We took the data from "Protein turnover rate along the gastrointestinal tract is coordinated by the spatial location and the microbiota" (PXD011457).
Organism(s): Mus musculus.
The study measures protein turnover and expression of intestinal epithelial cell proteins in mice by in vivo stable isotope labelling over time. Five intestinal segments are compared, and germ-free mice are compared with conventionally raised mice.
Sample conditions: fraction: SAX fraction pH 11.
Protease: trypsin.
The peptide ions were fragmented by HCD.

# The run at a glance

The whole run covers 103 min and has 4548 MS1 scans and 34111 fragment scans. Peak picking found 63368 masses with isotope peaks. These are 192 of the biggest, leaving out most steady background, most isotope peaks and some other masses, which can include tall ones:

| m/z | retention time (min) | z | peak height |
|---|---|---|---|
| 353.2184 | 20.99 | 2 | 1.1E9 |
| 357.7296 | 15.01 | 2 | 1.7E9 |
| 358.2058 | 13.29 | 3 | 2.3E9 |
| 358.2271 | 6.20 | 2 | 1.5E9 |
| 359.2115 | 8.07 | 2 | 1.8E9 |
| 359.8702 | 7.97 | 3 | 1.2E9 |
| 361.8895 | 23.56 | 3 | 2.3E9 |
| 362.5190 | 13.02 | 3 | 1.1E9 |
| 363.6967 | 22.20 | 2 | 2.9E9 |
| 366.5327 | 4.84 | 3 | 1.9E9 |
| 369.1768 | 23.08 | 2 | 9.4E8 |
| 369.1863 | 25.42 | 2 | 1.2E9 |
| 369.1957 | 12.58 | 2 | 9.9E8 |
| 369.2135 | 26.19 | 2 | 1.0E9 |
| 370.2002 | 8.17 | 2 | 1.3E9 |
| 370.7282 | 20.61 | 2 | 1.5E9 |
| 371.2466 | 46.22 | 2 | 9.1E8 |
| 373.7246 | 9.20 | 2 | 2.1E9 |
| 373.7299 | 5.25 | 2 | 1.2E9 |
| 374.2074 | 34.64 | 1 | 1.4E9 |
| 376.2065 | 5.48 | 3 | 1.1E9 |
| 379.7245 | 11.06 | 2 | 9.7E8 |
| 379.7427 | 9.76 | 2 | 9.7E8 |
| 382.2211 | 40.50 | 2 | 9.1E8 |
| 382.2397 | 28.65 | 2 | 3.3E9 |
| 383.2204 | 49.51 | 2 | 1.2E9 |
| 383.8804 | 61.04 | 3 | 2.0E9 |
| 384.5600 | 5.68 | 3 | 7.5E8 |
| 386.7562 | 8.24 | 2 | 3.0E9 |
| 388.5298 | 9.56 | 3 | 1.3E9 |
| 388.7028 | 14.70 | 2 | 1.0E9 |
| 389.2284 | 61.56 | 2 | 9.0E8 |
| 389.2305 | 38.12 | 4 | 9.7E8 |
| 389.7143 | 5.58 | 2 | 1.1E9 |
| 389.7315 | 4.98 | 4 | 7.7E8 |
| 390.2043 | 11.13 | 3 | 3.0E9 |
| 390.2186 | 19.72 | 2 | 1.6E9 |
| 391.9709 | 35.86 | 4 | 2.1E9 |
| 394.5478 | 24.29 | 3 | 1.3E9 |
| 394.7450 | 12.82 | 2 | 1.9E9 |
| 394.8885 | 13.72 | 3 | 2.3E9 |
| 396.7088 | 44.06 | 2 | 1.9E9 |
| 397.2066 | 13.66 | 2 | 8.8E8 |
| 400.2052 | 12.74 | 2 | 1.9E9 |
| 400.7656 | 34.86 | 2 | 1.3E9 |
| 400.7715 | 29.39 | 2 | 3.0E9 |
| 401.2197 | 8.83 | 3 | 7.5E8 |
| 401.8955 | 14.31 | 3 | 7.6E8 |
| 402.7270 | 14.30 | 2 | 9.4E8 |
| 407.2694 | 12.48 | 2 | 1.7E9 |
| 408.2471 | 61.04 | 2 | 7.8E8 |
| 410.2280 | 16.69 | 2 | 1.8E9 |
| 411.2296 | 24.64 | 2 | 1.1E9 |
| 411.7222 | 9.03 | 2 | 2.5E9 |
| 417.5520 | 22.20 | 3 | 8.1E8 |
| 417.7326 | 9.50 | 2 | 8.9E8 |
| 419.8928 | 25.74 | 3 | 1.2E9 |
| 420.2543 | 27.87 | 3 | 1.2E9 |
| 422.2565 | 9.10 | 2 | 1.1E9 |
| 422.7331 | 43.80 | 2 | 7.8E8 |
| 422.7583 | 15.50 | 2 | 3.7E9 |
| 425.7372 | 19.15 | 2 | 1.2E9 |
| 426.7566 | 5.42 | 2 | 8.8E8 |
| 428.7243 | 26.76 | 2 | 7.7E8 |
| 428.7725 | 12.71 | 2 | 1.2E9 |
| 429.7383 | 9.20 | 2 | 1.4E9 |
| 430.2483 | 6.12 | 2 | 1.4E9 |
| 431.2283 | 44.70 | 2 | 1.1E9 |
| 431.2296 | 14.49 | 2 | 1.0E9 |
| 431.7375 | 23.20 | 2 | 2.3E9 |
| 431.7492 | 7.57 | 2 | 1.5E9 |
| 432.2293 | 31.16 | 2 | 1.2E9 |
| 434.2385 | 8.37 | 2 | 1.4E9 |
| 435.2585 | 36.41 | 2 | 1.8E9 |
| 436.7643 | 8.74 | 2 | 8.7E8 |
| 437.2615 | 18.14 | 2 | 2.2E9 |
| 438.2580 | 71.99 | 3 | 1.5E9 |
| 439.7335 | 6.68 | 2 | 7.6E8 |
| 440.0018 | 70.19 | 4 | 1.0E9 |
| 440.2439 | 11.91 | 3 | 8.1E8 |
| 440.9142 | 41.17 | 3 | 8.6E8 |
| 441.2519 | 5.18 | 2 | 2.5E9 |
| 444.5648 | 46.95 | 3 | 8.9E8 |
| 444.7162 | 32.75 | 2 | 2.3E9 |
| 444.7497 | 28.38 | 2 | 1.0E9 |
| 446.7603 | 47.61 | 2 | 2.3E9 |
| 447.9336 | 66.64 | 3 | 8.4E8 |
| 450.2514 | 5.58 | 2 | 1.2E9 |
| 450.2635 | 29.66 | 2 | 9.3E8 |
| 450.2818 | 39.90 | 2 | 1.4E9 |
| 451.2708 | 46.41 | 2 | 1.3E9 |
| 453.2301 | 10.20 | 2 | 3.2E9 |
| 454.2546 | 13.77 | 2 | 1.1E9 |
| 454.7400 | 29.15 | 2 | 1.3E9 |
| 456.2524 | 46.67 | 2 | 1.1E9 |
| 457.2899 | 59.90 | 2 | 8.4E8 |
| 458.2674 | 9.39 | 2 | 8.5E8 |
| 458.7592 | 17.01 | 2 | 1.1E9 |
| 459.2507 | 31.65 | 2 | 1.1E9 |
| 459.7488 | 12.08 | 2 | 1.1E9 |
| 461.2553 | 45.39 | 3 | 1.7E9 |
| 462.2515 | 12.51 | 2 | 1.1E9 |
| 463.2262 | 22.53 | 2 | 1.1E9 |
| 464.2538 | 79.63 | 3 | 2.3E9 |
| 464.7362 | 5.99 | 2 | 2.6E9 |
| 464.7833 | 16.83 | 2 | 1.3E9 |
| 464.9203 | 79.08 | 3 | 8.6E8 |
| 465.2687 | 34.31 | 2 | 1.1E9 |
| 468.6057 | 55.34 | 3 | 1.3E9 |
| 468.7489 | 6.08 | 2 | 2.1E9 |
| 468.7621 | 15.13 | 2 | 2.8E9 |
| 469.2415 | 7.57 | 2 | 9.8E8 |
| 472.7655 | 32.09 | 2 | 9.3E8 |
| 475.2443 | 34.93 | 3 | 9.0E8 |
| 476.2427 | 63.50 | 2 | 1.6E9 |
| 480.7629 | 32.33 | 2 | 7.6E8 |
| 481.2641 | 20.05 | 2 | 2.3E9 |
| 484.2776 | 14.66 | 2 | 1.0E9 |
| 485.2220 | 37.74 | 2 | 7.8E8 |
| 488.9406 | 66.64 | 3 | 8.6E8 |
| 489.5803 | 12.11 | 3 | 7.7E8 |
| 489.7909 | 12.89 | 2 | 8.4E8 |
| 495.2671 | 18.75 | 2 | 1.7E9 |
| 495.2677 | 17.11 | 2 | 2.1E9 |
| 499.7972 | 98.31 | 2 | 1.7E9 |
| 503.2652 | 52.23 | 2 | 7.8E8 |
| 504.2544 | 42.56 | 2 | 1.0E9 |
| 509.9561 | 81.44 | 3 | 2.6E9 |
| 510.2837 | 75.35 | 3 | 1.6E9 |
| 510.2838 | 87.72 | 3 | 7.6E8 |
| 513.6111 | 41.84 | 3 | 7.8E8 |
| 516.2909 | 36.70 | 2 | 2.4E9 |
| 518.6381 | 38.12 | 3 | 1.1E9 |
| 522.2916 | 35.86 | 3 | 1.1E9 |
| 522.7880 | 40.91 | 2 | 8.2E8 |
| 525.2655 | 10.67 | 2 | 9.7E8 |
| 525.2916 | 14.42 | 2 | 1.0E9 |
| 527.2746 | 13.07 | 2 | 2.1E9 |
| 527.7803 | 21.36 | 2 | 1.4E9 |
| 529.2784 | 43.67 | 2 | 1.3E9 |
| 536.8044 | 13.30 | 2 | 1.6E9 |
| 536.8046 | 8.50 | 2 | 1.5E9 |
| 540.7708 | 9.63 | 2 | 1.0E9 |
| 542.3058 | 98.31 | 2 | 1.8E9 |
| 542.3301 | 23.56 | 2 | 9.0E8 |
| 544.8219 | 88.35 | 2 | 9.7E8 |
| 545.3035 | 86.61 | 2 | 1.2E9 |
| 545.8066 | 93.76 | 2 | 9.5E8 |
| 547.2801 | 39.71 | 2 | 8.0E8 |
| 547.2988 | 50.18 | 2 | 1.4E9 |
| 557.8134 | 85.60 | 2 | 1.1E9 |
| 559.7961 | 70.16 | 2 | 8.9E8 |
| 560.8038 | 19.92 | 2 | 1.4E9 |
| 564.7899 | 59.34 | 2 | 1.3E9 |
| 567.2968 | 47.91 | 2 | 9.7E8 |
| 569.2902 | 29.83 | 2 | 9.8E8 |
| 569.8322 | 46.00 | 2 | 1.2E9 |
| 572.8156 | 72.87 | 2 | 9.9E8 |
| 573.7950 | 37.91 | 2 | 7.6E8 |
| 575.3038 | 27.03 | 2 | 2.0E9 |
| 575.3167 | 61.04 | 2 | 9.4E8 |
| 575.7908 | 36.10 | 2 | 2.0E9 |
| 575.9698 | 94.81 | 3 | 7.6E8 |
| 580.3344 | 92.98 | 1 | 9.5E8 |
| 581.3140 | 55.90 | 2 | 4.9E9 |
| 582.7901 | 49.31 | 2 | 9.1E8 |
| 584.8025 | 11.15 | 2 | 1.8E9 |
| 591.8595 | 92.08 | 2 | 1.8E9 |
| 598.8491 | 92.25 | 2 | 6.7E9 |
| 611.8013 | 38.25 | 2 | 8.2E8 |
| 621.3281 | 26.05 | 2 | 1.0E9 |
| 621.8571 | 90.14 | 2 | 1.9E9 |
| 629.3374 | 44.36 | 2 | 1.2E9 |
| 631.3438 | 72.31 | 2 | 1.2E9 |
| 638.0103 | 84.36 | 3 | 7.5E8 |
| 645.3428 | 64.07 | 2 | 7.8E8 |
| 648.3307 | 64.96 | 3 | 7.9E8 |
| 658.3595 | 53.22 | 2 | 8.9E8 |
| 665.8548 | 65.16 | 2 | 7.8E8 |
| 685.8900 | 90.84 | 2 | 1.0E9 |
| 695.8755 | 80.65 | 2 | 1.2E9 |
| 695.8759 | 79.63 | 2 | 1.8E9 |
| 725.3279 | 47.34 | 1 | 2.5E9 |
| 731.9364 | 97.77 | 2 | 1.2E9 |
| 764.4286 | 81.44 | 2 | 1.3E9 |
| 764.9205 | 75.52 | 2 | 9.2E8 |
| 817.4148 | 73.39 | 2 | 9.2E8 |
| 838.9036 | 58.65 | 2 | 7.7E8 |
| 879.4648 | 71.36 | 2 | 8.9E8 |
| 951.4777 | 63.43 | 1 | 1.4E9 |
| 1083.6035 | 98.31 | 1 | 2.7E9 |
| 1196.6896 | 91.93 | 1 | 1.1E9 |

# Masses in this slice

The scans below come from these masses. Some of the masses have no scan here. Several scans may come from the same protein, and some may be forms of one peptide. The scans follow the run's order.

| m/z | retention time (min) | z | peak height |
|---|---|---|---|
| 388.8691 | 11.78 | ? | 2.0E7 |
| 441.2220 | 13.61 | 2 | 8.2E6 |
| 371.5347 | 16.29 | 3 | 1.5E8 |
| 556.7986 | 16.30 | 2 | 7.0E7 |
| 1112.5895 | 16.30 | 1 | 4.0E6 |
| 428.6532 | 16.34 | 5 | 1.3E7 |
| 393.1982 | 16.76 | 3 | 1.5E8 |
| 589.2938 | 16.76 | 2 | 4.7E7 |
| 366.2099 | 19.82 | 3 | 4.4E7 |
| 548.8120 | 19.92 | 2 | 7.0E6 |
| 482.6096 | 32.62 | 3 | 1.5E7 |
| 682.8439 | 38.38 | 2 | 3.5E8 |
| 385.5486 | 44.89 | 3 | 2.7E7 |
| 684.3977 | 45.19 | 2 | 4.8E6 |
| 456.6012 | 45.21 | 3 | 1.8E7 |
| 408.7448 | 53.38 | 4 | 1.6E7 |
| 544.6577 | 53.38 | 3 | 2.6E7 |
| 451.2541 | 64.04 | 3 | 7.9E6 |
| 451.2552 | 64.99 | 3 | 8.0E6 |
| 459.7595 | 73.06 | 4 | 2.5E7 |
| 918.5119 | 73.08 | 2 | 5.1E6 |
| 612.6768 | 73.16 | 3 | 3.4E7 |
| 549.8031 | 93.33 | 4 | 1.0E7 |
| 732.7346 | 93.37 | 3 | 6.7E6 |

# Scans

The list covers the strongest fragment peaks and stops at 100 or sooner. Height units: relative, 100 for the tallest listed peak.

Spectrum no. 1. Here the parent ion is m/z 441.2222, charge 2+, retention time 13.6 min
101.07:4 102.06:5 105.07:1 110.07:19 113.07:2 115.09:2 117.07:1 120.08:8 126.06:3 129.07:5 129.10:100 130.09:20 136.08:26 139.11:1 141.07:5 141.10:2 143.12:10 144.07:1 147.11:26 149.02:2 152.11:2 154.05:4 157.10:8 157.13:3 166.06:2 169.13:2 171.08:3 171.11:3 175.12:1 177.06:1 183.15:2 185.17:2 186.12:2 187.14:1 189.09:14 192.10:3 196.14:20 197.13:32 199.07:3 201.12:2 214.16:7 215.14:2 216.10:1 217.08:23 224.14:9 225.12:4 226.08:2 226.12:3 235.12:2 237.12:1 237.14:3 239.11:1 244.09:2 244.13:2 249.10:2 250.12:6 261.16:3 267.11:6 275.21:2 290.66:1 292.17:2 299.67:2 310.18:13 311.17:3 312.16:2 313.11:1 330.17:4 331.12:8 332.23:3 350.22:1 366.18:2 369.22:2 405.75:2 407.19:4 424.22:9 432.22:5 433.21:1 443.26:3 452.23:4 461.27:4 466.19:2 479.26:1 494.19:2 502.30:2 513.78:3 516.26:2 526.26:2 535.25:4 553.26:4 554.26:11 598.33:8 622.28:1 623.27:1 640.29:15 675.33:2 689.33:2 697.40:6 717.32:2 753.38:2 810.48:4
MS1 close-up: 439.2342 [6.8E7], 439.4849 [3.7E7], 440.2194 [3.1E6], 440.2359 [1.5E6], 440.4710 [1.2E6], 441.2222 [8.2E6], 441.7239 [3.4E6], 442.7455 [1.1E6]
Matched peaks: 147.11 (y1), 310.18 (y2), 424.22 (y3), 553.26 (y4), 640.29 (y5), 753.38 (y6), 129.10 (y1-H2O), 130.09 (y1-NH3), 292.17 (y2-H2O), 407.19 (y3-NH3), 535.25 (y4-H2O), 622.28 (y5-H2O), 623.27 (y5-NH3), 224.14 (b2-H2O), 225.12 (b2-NH3), 311.17 (b3-H2O), 312.16 (b3-NH3), 554.26 (b5-H2O), 717.32 (b6-H2O), 101.07 (a1), 214.16 (a2), 432.22 (parent-H2O(2+)), 313.11 (internal SEN-H2O), 330.17 (internal LSE), 331.12 (internal SEN), 494.19 (internal SENY), 102.06 (imm(E)), 136.08 (imm(Y))
Best candidate: QLSENYK (prob. 0.99)

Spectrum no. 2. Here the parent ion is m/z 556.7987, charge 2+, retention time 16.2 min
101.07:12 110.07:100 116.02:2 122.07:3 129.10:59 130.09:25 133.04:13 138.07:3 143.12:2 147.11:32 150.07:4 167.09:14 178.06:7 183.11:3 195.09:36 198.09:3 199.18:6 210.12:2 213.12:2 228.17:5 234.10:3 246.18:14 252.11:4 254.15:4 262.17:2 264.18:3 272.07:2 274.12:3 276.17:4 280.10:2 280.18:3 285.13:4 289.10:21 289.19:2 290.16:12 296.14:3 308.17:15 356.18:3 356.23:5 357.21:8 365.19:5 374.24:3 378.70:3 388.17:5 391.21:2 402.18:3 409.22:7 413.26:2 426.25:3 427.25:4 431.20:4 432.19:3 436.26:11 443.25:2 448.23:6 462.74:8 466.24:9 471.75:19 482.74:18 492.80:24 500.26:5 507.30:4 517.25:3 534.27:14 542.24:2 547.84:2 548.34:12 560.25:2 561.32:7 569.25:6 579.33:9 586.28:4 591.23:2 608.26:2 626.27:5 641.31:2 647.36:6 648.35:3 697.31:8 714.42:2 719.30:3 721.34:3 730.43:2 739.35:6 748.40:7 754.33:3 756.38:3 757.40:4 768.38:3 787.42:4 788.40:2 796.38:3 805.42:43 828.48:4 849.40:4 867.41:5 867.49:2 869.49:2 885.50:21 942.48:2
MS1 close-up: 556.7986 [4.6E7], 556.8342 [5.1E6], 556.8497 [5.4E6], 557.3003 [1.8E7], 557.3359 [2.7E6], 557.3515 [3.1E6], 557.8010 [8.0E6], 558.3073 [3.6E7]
Matched peaks: 147.11 (y1), 246.18 (y2), 374.24 (y3), 534.27 (y4), 647.36 (y5), 748.40 (y6), 805.42 (y7), 942.48 (y8), 471.75 (y8(2+)), 500.26 (y9(2+)), 308.17 (b3), 365.19 (b4), 466.24 (b5), 579.33 (b6), 739.35 (b7), 867.41 (b8), 129.10 (y1-H2O), 130.09 (y1-NH3), 228.17 (y2-H2O), 356.23 (y3-H2O), 357.21 (y3-NH3), 517.25 (y4-NH3), 787.42 (y7-H2O), 788.40 (y7-NH3), 462.74 (y8-H2O(2+)), 448.23 (b5-H2O), 561.32 (b6-H2O), 721.34 (b7-H2O), 849.40 (b8-H2O), 143.12 (a2), 280.18 (a3), 167.09 (internal GH-CO), 195.09 (internal GH), 252.11 (internal GHG), 274.12 (internal IC[Carbamidomethyl]), 289.10 (internal C[Carbamidomethyl]Q), 296.14 (internal HGT), 388.17 (internal C[Carbamidomethyl]QV), 402.18 (internal IC[Carbamidomethyl]Q), 409.22 (internal HGTI), 432.19 (internal GTIC[Carbamidomethyl]), 101.07 (imm(Q)), 110.07 (imm(H)), 133.04 (imm(C(cam)))
Best candidate: LGHGTIC[Carbamidomethyl]QVK (prob. 0.99)

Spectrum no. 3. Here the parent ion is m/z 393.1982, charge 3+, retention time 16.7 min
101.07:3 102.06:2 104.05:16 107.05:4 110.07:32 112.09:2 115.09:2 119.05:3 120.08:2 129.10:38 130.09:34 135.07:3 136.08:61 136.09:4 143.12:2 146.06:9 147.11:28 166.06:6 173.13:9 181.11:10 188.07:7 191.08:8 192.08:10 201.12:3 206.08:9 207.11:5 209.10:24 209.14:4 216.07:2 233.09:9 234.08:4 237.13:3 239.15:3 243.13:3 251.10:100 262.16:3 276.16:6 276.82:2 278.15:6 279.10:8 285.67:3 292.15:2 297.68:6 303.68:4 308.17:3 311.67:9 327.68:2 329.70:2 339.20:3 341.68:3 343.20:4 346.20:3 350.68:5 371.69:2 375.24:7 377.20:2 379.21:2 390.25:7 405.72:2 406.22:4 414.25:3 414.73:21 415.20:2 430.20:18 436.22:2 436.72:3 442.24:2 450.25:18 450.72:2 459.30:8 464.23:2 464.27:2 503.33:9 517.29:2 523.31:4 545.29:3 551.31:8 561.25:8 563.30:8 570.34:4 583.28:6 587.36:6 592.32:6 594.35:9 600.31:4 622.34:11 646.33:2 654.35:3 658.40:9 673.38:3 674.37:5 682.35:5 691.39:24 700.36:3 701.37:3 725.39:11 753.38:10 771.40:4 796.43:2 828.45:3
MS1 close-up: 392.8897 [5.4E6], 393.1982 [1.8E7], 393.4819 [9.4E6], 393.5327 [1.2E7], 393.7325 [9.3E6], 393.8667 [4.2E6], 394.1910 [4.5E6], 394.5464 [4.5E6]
Matched peaks: 147.11 (y1), 278.15 (y2), 436.22 (y4), 592.32 (y5), 691.39 (y6), 346.20 (y6(2+)), 828.45 (y7), 414.73 (y7(2+)), 276.82 (y7(3+)), 450.25 (y8(2+)), 279.10 (b2), 371.69 (b6(2+)), 415.20 (b7(2+)), 450.72 (b8(2+)), 129.10 (y1-H2O), 130.09 (y1-NH3), 673.38 (y6-H2O), 674.37 (y6-NH3), 405.72 (y7-H2O(2+)), 406.22 (y7-NH3(2+)), 251.10 (a2), 181.11 (internal AH-CO), 209.10 (internal AH), 209.14 (internal HV-CO), 237.13 (internal HV), 308.17 (internal AHV), 414.25 (internal VRSA), 464.27 (internal AHVR), 104.05 (imm(M)), 110.07 (imm(H)), 112.09 (imm(R-NH3)), 136.08 (imm(Y))
Best candidate: DYAHVRSAMK (prob. 0.99)

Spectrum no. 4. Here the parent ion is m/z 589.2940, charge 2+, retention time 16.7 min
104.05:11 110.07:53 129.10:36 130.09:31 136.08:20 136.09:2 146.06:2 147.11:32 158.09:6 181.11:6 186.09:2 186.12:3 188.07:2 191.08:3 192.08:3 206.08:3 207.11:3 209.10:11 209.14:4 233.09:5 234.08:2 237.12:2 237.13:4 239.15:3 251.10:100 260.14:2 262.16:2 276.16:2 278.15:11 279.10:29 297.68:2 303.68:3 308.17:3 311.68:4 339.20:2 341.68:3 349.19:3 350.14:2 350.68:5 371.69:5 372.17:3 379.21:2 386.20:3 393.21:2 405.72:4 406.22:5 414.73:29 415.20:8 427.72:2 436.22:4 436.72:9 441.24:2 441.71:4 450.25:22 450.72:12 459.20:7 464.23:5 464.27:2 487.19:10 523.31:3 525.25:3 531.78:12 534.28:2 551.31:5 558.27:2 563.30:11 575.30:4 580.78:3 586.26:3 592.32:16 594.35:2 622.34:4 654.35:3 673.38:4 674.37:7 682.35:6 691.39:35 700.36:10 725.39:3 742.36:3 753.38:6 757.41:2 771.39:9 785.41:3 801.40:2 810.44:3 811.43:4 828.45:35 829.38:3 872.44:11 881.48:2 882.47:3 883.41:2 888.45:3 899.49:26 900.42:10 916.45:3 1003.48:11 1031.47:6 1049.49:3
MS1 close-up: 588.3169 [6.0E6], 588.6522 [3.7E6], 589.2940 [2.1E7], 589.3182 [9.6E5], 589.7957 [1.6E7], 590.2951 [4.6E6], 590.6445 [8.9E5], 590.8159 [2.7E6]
The same neutral mass as scan 3, in a different charge state and at about the same time. Shared peaks include scan 3's y1, y2, y4, y5, y6, y7, y7(2+) and y8(2+).
Matched peaks: 147.11 (y1), 278.15 (y2), 349.19 (y3), 436.22 (y4), 592.32 (y5), 691.39 (y6), 828.45 (y7), 414.73 (y7(2+)), 899.49 (y8), 450.25 (y8(2+)), 531.78 (y9(2+)), 279.10 (b2), 350.14 (b3), 487.19 (b4), 586.26 (b5), 742.36 (b6), 371.69 (b6(2+)), 415.20 (b7(2+)), 450.72 (b8(2+)), 1031.47 (b9), 129.10 (y1-H2O), 130.09 (y1-NH3), 260.14 (y2-H2O), 575.30 (y5-NH3), 673.38 (y6-H2O), 674.37 (y6-NH3), 810.44 (y7-H2O), 811.43 (y7-NH3), 405.72 (y7-H2O(2+)), 406.22 (y7-NH3(2+)), 881.48 (y8-H2O), 882.47 (y8-NH3), 441.24 (y8-H2O(2+)), 883.41 (b8-NH3), 441.71 (b8-H2O(2+)), 251.10 (a2), 459.20 (a4), 558.27 (a5), 1003.48 (a9), 580.78 (parent-NH3(2+)), 181.11 (internal AH-CO), 209.10 (internal AH), 209.14 (internal HV-CO), 237.13 (internal HV), 308.17 (internal AHV), 372.17 (internal YAH), 464.27 (internal AHVR), 104.05 (imm(M)), 110.07 (imm(H)), 136.08 (imm(Y))
Best candidate: DYAHVRSAMK (prob. 0.99)

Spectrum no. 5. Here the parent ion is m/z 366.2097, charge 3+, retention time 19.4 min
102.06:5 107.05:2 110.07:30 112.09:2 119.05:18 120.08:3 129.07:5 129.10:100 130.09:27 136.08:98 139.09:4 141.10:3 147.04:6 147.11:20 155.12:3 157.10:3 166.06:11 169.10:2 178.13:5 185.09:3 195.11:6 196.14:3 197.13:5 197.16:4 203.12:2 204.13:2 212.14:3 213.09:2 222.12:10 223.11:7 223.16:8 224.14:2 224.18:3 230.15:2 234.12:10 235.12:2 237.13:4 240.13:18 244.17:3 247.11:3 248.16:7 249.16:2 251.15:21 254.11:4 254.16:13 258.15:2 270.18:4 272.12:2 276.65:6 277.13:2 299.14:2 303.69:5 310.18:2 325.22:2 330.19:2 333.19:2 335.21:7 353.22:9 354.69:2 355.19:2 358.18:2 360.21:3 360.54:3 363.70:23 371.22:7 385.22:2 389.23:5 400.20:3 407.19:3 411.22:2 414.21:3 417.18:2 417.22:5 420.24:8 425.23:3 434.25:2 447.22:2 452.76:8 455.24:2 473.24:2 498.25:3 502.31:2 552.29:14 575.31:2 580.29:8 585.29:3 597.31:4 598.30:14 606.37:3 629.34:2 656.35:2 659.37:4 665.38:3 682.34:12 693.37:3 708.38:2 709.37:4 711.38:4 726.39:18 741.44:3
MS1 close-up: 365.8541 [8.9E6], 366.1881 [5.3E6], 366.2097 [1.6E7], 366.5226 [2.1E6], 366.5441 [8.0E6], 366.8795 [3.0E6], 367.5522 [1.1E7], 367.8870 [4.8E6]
Matched peaks: 147.11 (y1), 310.18 (y2), 473.24 (y3), 629.34 (y4), 726.39 (y5), 363.70 (y5(2+)), 420.24 (y6(2+)), 258.15 (b2), 371.22 (b3), 129.10 (y1-H2O), 130.09 (y1-NH3), 709.37 (y5-NH3), 355.19 (y5-NH3(2+)), 240.13 (b2-H2O), 353.22 (b3-H2O), 606.37 (b5-H2O), 303.69 (b5-H2O(2+)), 385.22 (b6-H2O(2+)), 102.06 (a1), 230.15 (a2), 360.21 (parent-H2O(3+)), 417.22 (internal PRY), 580.29 (internal PRYY), 112.09 (imm(R-NH3)), 136.08 (imm(Y)), 360.54 (parent-H2O(3+) isotope)
Best candidate: EKLPRYYK (prob. 0.99)

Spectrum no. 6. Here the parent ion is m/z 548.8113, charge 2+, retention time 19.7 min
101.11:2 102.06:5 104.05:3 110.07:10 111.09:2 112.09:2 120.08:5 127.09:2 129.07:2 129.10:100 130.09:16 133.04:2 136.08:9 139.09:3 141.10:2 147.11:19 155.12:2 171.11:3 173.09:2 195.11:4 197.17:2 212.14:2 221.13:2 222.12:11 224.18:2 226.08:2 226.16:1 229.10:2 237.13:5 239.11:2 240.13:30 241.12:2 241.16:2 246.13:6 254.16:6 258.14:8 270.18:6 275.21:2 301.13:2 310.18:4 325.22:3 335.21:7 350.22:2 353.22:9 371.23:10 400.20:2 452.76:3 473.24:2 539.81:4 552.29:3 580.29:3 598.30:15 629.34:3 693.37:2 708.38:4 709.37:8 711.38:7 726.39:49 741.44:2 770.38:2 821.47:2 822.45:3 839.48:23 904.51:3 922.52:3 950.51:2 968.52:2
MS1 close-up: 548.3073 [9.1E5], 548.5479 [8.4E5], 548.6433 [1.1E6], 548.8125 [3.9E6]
Same neutral mass as scan 5, at another charge and at about the same time. Recurring here: that scan's b2, b3, y1, y2, y3, y4 and y5.
Matched peaks: 147.11 (y1), 310.18 (y2), 473.24 (y3), 629.34 (y4), 726.39 (y5), 839.48 (y6), 258.14 (b2), 371.23 (b3), 950.51 (b7), 129.10 (y1-H2O), 130.09 (y1-NH3), 709.37 (y5-NH3), 822.45 (y6-NH3), 240.13 (b2-H2O), 241.12 (b2-NH3), 353.22 (b3-H2O), 102.06 (a1), 922.52 (a7), 539.81 (parent-H2O(2+)), 254.16 (internal PR), 580.29 (internal PRYY), 101.11 (imm(K)), 112.09 (imm(R-NH3)), 136.08 (imm(Y))
Best candidate: EKLPRYYK (prob. 0.99)

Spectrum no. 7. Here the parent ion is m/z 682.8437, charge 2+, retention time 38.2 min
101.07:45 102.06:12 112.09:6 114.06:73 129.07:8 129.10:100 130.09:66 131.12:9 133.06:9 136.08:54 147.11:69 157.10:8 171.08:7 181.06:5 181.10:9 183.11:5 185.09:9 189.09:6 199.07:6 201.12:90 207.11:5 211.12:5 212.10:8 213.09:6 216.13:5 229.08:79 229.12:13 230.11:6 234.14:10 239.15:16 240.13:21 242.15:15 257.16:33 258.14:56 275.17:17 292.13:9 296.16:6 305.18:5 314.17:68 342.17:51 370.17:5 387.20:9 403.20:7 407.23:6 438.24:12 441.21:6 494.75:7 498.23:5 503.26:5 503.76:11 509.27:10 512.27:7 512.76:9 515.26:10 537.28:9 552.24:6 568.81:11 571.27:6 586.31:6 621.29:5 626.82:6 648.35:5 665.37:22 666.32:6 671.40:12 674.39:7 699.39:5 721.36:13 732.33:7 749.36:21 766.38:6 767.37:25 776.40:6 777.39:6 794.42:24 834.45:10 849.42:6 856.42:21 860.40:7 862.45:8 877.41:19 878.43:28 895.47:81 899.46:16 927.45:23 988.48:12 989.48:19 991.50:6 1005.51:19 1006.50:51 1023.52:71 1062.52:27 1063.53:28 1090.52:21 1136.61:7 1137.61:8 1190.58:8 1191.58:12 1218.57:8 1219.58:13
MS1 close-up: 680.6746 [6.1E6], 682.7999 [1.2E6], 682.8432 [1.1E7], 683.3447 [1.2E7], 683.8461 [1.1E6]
Matched peaks: 147.11 (y1), 275.17 (y2), 438.24 (y3), 509.27 (y4), 665.37 (y5), 794.42 (y6), 895.47 (y7), 1023.52 (y8), 512.27 (y8(2+)), 1136.61 (y9), 568.81 (y9(2+)), 114.06 (b1), 229.08 (b2), 342.17 (b3), 571.27 (b5), 856.42 (b7), 927.45 (b8), 1090.52 (b9), 1218.57 (b10), 129.10 (y1-H2O), 130.09 (y1-NH3), 257.16 (y2-H2O), 258.14 (y2-NH3), 648.35 (y5-NH3), 776.40 (y6-H2O), 777.39 (y6-NH3), 878.43 (y7-NH3), 1005.51 (y8-H2O), 1006.50 (y8-NH3), 503.26 (y8-H2O(2+)), 503.76 (y8-NH3(2+)), 314.17 (a3), 899.46 (a8), 1062.52 (a9), 1190.58 (a10), 201.12 (internal DI-CO), 212.10 (internal QT-H2O), 229.12 (internal DI), 230.11 (internal QT), 242.15 (internal IQ), 292.13 (internal YQ), 387.20 (internal TER), 515.26 (internal QTER), 101.07 (imm(Q)), 102.06 (imm(E)), 112.09 (imm(R-NH3)), 136.08 (imm(Y)), 1063.53 (a9 isotope), 1137.61 (y9 isotope)
Best candidate: [Acetyl]-ADIQTERAYQK (prob. 0.99)

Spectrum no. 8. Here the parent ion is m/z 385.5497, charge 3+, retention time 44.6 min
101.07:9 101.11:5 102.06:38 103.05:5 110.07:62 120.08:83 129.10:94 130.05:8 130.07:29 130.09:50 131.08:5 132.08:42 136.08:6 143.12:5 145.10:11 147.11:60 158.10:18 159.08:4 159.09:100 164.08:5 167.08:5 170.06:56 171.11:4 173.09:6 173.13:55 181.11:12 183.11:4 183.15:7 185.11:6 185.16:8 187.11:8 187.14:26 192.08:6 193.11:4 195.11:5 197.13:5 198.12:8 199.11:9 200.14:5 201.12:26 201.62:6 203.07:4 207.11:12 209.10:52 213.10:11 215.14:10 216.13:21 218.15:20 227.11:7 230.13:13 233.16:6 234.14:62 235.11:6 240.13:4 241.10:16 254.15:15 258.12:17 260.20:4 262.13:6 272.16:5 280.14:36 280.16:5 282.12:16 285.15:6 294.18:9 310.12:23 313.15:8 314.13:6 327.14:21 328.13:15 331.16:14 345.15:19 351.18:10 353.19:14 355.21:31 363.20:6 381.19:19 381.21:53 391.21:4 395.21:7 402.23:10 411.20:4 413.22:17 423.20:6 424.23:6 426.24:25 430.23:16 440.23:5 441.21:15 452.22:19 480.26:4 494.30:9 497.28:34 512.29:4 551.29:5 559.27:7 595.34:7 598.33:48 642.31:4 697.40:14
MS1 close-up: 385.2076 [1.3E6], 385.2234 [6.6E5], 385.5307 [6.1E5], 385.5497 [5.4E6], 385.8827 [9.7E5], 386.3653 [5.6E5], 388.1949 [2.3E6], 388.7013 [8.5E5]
Matched peaks: 147.11 (y1), 218.15 (y2), 355.21 (y3), 426.24 (y4), 497.28 (y5), 598.33 (y6), 697.40 (y7), 258.12 (b2), 345.15 (b3), 129.10 (y1-H2O), 130.09 (y1-NH3), 200.14 (y2-H2O), 201.12 (y2-NH3), 480.26 (y5-NH3), 327.14 (b3-H2O), 440.23 (b4-H2O), 230.13 (a2), 254.15 (internal ASL-H2O), 272.16 (internal ASL), 280.14 (internal AAH), 351.18 (internal AAHA), 381.19 (internal TAAH), 101.11 (imm(K)), 110.07 (imm(H)), 159.09 (imm(W))
Best candidate: WASLVTAAHAK (prob. 0.99)

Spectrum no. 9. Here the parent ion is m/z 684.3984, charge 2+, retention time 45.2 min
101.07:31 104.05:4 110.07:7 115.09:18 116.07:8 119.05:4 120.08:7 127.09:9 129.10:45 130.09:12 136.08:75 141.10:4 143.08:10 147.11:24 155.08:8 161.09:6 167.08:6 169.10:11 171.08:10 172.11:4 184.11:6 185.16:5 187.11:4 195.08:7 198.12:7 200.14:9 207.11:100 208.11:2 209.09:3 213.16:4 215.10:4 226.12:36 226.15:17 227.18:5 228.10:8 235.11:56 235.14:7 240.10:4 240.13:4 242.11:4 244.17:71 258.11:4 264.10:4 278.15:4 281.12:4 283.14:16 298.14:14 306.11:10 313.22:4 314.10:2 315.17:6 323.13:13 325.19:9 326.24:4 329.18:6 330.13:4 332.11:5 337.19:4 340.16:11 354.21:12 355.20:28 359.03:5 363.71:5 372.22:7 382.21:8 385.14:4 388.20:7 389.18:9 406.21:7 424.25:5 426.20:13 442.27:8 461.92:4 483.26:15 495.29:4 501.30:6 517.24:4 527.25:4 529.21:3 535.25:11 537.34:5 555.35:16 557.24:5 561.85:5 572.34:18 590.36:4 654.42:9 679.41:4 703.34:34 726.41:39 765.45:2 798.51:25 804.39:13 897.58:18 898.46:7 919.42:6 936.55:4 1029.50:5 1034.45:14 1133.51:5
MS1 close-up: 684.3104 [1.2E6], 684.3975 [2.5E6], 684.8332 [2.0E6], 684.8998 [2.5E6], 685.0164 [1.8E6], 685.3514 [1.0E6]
Matched peaks: 147.11 (y1), 244.17 (y2), 501.30 (y4), 572.34 (y5), 798.51 (y7), 897.58 (y8), 561.85 (y10(2+)), 590.36 (y11(2+)), 129.10 (y1-H2O), 130.09 (y1-NH3), 226.15 (y2-H2O), 355.20 (y3-H2O), 171.08 (b2-H2O), 228.10 (b3-H2O), 161.09 (a2), 101.07 (imm(Q))
Best candidate: STGPQVILAKEPK (prob. 0.99)
Probable second peptide in the scan: NPQMGDPGSLQPK, 2+, precursor 684.83. Ions: 340.16 (b3), 372.22 (y3), 726.41 (y7), 898.46 (y9), 1029.50 (y10)

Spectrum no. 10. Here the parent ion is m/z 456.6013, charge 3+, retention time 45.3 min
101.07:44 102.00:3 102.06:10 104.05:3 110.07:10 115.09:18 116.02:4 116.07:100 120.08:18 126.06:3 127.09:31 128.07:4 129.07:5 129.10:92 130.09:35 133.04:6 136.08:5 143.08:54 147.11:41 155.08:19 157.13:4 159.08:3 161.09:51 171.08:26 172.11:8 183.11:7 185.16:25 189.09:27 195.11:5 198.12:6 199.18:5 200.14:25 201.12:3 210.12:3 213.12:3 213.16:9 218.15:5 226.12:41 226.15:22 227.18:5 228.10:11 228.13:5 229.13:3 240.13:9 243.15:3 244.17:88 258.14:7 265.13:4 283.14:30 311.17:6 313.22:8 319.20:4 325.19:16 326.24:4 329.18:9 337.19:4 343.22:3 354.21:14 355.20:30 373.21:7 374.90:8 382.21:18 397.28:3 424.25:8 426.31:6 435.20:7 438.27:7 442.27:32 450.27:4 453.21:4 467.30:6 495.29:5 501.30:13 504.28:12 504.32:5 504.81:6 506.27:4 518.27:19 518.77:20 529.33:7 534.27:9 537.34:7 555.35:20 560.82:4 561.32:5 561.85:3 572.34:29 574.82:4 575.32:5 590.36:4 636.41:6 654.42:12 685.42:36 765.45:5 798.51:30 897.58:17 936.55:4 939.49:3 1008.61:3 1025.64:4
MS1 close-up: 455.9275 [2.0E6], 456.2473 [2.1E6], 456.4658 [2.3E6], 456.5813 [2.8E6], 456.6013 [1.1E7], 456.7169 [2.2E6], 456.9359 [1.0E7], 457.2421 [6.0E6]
Same neutral mass as scan 9, in a different charge state and at about the same time. Recurring here: that scan's y1, y2, y4, y5, y7, y8, y10(2+) and y11(2+).
Matched peaks: 147.11 (y1), 244.17 (y2), 373.21 (y3), 501.30 (y4), 572.34 (y5), 685.42 (y6), 343.22 (y6(2+)), 798.51 (y7), 897.58 (y8), 1025.64 (y9), 561.85 (y10(2+)), 374.90 (y10(3+)), 590.36 (y11(2+)), 189.09 (b2), 129.10 (y1-H2O), 130.09 (y1-NH3), 226.15 (y2-H2O), 355.20 (y3-H2O), 1008.61 (y9-NH3), 504.32 (y9-H2O(2+)), 504.81 (y9-NH3(2+)), 171.08 (b2-H2O), 228.10 (b3-H2O), 453.21 (b5-H2O), 161.09 (a2), 283.14 (internal GPQ), 311.17 (internal AKE-H2O), 313.22 (internal LAK), 325.19 (internal PQV), 326.24 (internal VIL), 329.18 (internal AKE), 382.21 (internal GPQV), 397.28 (internal VILA), 426.31 (internal ILAK), 438.27 (internal PQVI), 442.27 (internal LAKE), 101.07 (imm(Q)), 102.06 (imm(E))
Best candidate: STGPQVILAKEPK (prob. 0.99)

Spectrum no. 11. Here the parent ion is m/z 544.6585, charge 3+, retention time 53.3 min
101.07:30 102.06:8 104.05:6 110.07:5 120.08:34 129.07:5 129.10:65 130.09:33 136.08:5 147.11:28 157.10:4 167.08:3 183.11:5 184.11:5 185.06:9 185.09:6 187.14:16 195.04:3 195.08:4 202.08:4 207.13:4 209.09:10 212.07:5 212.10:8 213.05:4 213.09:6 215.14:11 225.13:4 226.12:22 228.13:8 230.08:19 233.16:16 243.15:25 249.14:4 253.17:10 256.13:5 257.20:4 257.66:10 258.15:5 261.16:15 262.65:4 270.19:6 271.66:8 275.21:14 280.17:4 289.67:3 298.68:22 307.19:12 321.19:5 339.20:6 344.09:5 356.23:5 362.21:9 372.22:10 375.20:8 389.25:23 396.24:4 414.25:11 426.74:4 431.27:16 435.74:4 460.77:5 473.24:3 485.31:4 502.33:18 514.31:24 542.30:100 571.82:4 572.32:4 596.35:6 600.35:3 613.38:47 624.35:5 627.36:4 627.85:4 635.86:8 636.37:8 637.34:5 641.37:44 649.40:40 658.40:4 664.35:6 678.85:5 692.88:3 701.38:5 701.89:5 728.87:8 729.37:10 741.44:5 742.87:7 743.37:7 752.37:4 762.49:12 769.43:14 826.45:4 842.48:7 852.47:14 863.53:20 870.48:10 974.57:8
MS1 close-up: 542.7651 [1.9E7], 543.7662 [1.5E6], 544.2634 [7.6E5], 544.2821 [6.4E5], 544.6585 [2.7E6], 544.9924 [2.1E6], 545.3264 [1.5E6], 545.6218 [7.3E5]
Matched peaks: 147.11 (y1), 275.21 (y2), 389.25 (y3), 502.33 (y4), 649.40 (y5), 762.49 (y6), 863.53 (y7), 270.19 (b2), 414.25 (b4), 542.30 (b5), 271.66 (b5(2+)), 641.37 (b6), 321.19 (b6(2+)), 769.43 (b7), 870.48 (b8), 435.74 (b8(2+)), 129.10 (y1-H2O), 130.09 (y1-NH3), 257.20 (y2-H2O), 372.22 (y3-NH3), 485.31 (y4-NH3), 974.57 (y8-NH3), 253.17 (b2-NH3), 396.24 (b4-H2O), 262.65 (b5-H2O(2+)), 624.35 (b6-NH3), 852.47 (b8-H2O), 426.74 (b8-H2O(2+)), 514.31 (a5), 613.38 (a6), 741.44 (a7), 842.48 (a8), 187.14 (internal TI-CO), 215.14 (internal TI), 228.13 (internal QV), 233.16 (internal IF-CO), 243.15 (internal NK), 261.16 (internal IF), 356.23 (internal LNK), 362.21 (internal TIF), 375.20 (internal FLN), 101.07 (imm(Q)), 120.08 (imm(F))
Best candidate: LRGSQVQTIFLNKK (prob. 0.99)

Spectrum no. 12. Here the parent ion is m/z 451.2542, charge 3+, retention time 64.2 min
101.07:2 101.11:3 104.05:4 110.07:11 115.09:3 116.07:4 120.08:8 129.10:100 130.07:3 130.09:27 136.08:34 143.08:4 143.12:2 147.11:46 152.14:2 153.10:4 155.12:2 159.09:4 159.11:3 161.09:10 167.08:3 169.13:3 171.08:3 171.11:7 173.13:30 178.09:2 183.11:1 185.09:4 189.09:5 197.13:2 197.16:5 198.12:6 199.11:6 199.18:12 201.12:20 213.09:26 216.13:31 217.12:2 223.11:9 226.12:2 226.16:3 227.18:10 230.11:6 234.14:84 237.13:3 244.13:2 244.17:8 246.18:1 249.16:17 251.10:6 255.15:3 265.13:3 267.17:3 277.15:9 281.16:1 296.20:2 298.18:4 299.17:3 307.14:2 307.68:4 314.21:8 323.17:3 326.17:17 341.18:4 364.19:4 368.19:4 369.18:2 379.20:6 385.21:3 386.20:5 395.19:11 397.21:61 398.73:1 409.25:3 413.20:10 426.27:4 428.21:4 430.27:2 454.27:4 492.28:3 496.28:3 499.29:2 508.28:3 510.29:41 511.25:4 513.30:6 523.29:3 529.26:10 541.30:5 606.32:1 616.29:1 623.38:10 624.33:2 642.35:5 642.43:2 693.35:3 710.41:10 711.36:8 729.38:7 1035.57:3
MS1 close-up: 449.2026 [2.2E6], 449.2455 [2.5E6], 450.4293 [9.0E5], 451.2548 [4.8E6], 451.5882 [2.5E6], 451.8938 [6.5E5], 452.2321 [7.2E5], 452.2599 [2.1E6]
Matched peaks: 147.11 (y1), 234.14 (y2), 397.21 (y3), 199.11 (y3(2+)), 510.29 (y4), 623.38 (y5), 710.41 (y6), 1035.57 (y9), 189.09 (b2), 529.26 (b5), 265.13 (b5(2+)), 642.35 (b6), 729.38 (b7), 129.10 (y1-H2O), 130.09 (y1-NH3), 216.13 (y2-H2O), 217.12 (y2-NH3), 379.20 (y3-H2O), 492.28 (y4-H2O), 171.08 (b2-H2O), 299.17 (b3-H2O), 511.25 (b5-H2O), 624.33 (b6-H2O), 711.36 (b7-H2O), 161.09 (a2), 173.13 (internal LS-CO), 183.11 (internal LS-H2O), 185.09 (internal PD-CO), 199.18 (internal II-CO), 201.12 (internal LS), 213.09 (internal PD), 223.11 (internal YS-CO), 226.16 (internal KP), 227.18 (internal II), 249.16 (internal IY-CO), 251.10 (internal YS), 277.15 (internal IY), 296.20 (internal LSI-H2O), 314.21 (internal LSI), 326.17 (internal PDL), 341.18 (internal KPD), 364.19 (internal IYS), 413.20 (internal PDLS), 428.21 (internal SKPD), 454.27 (internal KPDL), 101.11 (imm(K)), 136.08 (imm(Y))
Best candidate: TSKPDLSIIYSK (prob. 0.99)

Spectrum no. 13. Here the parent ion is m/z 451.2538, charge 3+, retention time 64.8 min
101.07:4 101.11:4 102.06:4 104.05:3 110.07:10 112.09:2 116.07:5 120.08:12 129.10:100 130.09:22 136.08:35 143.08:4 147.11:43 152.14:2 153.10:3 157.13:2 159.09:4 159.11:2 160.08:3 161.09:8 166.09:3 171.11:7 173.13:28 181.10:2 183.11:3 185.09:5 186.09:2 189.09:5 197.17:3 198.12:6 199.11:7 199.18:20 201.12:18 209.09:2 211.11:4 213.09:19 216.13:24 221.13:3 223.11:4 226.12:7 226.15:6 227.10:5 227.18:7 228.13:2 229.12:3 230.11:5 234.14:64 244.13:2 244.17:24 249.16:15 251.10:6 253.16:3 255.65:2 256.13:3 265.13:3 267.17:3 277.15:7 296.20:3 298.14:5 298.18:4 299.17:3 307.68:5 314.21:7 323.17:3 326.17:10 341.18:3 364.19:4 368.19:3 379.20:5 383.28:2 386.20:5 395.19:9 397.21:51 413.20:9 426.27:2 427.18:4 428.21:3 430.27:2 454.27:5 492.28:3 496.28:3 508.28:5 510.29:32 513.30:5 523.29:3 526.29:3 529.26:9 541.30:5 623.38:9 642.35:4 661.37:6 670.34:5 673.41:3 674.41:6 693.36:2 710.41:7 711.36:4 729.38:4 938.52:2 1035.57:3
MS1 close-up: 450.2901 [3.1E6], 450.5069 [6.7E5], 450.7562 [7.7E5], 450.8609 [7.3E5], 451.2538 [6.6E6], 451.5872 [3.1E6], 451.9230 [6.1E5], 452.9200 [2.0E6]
The same precursor as scan 12. The peaks in common include that scan's y1, y2, y3, y3(2+), y4, y5, y6 and y9.
Matched peaks: 147.11 (y1), 234.14 (y2), 397.21 (y3), 199.11 (y3(2+)), 510.29 (y4), 255.65 (y4(2+)), 623.38 (y5), 710.41 (y6), 938.52 (y8), 1035.57 (y9), 189.09 (b2), 529.26 (b5), 265.13 (b5(2+)), 642.35 (b6), 729.38 (b7), 129.10 (y1-H2O), 130.09 (y1-NH3), 216.13 (y2-H2O), 379.20 (y3-H2O), 492.28 (y4-H2O), 299.17 (b3-H2O), 256.13 (b5-H2O(2+)), 711.36 (b7-H2O), 161.09 (a2), 173.13 (internal LS-CO), 183.11 (internal LS-H2O), 185.09 (internal PD-CO), 199.18 (internal II-CO), 201.12 (internal LS), 213.09 (internal PD), 223.11 (internal YS-CO), 226.15 (internal KP), 227.18 (internal II), 229.12 (internal DL), 249.16 (internal IY-CO), 251.10 (internal YS), 277.15 (internal IY), 296.20 (internal LSI-H2O), 314.21 (internal LSI), 326.17 (internal PDL), 341.18 (internal KPD), 364.19 (internal IYS), 413.20 (internal PDLS), 428.21 (internal SKPD), 454.27 (internal KPDL), 526.29 (internal PDLSI), 101.11 (imm(K)), 136.08 (imm(Y))
Best candidate: TSKPDLSIIYSK (prob. 0.99)

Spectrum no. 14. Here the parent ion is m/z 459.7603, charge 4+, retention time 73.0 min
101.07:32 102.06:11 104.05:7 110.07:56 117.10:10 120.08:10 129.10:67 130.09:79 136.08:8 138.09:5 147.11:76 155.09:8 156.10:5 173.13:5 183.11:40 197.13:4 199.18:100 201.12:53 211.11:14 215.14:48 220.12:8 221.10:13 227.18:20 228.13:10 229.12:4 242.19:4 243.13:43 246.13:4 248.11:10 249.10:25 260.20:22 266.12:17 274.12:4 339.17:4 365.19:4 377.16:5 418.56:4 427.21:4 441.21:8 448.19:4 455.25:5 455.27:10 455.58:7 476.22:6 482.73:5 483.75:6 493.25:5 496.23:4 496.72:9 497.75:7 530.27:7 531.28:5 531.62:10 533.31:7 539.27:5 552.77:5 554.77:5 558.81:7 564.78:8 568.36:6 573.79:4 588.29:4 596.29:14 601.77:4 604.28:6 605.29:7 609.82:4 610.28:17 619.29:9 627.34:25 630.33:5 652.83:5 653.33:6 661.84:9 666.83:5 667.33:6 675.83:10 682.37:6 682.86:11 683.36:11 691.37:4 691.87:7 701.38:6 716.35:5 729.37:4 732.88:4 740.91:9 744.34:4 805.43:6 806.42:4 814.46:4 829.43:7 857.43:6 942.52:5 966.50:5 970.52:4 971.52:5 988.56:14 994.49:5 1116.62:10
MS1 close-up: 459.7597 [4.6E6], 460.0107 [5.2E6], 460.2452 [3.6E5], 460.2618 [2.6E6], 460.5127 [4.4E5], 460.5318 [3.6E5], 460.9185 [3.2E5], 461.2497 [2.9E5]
Matched peaks: 147.11 (y1), 260.20 (y2), 533.31 (y4), 988.56 (y8), 1116.62 (y9), 558.81 (y9(2+)), 627.34 (y10(2+)), 418.56 (y10(3+)), 691.37 (y11(2+)), 740.91 (y12(2+)), 805.43 (y13(2+)), 227.18 (b2), 129.10 (y1-H2O), 130.09 (y1-NH3), 242.19 (y2-H2O), 630.33 (y5-H2O), 682.37 (y11-H2O(2+)), 682.86 (y11-NH3(2+)), 199.18 (a2), 365.19 (internal VQH), 493.25 (internal VQHQ), 101.07 (imm(Q)), 102.06 (imm(E)), 110.07 (imm(H)), 683.36 (y11-NH3(2+) isotope), 691.87 (y11(2+) isotope)
Best candidate: LLEVQHQALRDC[Carbamidomethyl]LIK (prob. 0.99)

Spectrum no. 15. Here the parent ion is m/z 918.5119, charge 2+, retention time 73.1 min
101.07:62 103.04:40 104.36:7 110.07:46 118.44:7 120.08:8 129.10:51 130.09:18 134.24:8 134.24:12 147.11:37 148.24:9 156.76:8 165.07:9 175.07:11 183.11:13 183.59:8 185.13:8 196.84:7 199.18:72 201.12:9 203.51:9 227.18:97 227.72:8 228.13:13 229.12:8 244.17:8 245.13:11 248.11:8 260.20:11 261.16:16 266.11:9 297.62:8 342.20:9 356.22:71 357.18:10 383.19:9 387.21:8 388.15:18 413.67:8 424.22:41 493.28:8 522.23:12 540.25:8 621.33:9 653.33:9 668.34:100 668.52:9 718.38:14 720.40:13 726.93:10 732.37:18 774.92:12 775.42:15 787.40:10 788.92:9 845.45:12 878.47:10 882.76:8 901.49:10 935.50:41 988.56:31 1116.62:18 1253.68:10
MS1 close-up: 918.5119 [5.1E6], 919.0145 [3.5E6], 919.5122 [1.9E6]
The same neutral mass as scan 14, in a different charge state and at about the same time. The peaks in common include that scan's b2, y1, y2, y8 and y9.
Matched peaks: 147.11 (y1), 260.20 (y2), 988.56 (y8), 1116.62 (y9), 1253.68 (y10), 227.18 (b2), 356.22 (b3), 720.40 (b6), 732.37 (b12(2+)), 788.92 (b13(2+)), 845.45 (b14(2+)), 129.10 (y1-H2O), 130.09 (y1-NH3), 901.49 (b8-H2O), 199.18 (a2), 342.20 (internal LEV), 357.18 (internal EVQ), 387.21 (internal C[Carbamidomethyl]LI), 101.07 (imm(Q)), 110.07 (imm(H))
Best candidate: LLEVQHQALRDC[Carbamidomethyl]LIK (prob. 0.99)

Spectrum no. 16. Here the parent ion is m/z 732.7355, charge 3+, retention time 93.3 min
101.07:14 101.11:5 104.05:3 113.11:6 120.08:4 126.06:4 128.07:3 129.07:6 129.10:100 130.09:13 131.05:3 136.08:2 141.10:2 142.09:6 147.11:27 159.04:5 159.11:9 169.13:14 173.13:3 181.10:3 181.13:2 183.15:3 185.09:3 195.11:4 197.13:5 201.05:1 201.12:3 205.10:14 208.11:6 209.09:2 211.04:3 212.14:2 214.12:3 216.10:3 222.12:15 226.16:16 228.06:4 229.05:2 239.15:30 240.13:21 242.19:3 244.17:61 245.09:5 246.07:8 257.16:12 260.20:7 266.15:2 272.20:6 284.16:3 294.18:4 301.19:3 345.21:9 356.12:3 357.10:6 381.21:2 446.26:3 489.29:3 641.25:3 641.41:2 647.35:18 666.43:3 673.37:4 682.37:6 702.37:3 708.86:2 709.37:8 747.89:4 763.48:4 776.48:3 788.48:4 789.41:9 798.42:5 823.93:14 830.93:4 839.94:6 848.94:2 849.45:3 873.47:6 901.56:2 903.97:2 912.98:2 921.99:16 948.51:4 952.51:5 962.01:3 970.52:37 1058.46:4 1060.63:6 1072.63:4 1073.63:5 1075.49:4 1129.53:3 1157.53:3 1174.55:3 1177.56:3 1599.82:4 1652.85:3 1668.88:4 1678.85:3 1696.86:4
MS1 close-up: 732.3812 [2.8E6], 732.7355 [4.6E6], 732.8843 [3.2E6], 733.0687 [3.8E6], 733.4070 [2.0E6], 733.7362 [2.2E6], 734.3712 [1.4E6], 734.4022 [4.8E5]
Matched peaks: 147.11 (y1), 244.17 (y2), 345.21 (y3), 446.26 (y4), 1177.56 (y10), 823.93 (y14(2+)), 873.47 (y15(2+)), 921.99 (y16(2+)), 970.52 (y17(2+)), 647.35 (y17(3+)), 257.16 (b2), 129.10 (y1-H2O), 130.09 (y1-NH3), 226.16 (y2-H2O), 912.98 (y16-H2O(2+)), 962.01 (y17-NH3(2+)), 239.15 (b2-H2O), 240.13 (b2-NH3), 101.11 (a1), 266.15 (internal PVS-H2O), 284.16 (internal PVS), 294.18 (internal PPV), 381.21 (internal PPVS), 666.43 (internal PVSLLR), 101.07 (imm(Q)), 104.05 (imm(M))
Best candidate: KQPPVSLLRPLC[Carbamidomethyl]ETMTTPK (prob. 0.99)

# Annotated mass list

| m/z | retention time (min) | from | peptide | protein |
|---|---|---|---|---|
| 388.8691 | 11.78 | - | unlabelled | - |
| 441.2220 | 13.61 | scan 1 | QLSENYK | Myo7b |
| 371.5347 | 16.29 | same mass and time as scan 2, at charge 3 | LGHGTIC[Carbamidomethyl]QVK | Myo7b |
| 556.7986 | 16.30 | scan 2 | LGHGTIC[Carbamidomethyl]QVK | Myo7b |
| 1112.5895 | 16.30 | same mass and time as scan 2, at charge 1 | LGHGTIC[Carbamidomethyl]QVK | Myo7b |
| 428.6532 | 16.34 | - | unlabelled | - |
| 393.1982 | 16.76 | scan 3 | DYAHVRSAMK | Myo7b |
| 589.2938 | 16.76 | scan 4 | DYAHVRSAMK | Myo7b |
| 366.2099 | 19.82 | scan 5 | EKLPRYYK | Rps11 |
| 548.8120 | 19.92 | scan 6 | EKLPRYYK | Rps11 |
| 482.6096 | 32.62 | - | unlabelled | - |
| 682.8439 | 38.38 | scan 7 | [Acetyl]-ADIQTERAYQK | Rps11 |
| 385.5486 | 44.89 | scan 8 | WASLVTAAHAK | Myo7b |
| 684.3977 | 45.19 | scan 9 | STGPQVILAKEPK | Myo7b |
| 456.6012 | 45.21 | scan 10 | STGPQVILAKEPK | Myo7b |
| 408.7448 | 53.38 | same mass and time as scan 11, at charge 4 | LRGSQVQTIFLNKK | Nlrp6 |
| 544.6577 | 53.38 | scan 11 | LRGSQVQTIFLNKK | Nlrp6 |
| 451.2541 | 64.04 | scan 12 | TSKPDLSIIYSK | Nlrp6 |
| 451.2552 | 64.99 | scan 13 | TSKPDLSIIYSK | Nlrp6 |
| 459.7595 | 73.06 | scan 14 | LLEVQHQALRDC[Carbamidomethyl]LIK | Myo7b |
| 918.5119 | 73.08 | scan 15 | LLEVQHQALRDC[Carbamidomethyl]LIK | Myo7b |
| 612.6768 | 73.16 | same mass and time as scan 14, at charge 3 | LLEVQHQALRDC[Carbamidomethyl]LIK | Myo7b |
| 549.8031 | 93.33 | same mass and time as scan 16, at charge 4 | KQPPVSLLRPLC[Carbamidomethyl]ETMTTPK | Nlrp6 |
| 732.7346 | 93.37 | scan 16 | KQPPVSLLRPLC[Carbamidomethyl]ETMTTPK | Nlrp6 |

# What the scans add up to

- Scans 1, 2, 3, 4, 8, 9, 10, 14 and 15: 6 peptides of Unconventional myosin-VIIb (Myo7b, Q99MZ6). These scans cover residues 297-306, 358-372, 602-611, 880-892, 1114-1120 and 1366-1376 of its 2113 residues.
- Scans 5, 6 and 7: 2 peptides of Small ribosomal subunit protein uS17 (Rps11, P62281). These scans cover residues 2-12 and 31-38 of its 158 residues.
- Scans 11, 12, 13 and 16: 3 peptides of NACHT, LRR and PYD domains-containing protein 6 (Nlrp6, Q91WS2). These scans cover residues 468-481, 701-719 and 858-869 of its 869 residues.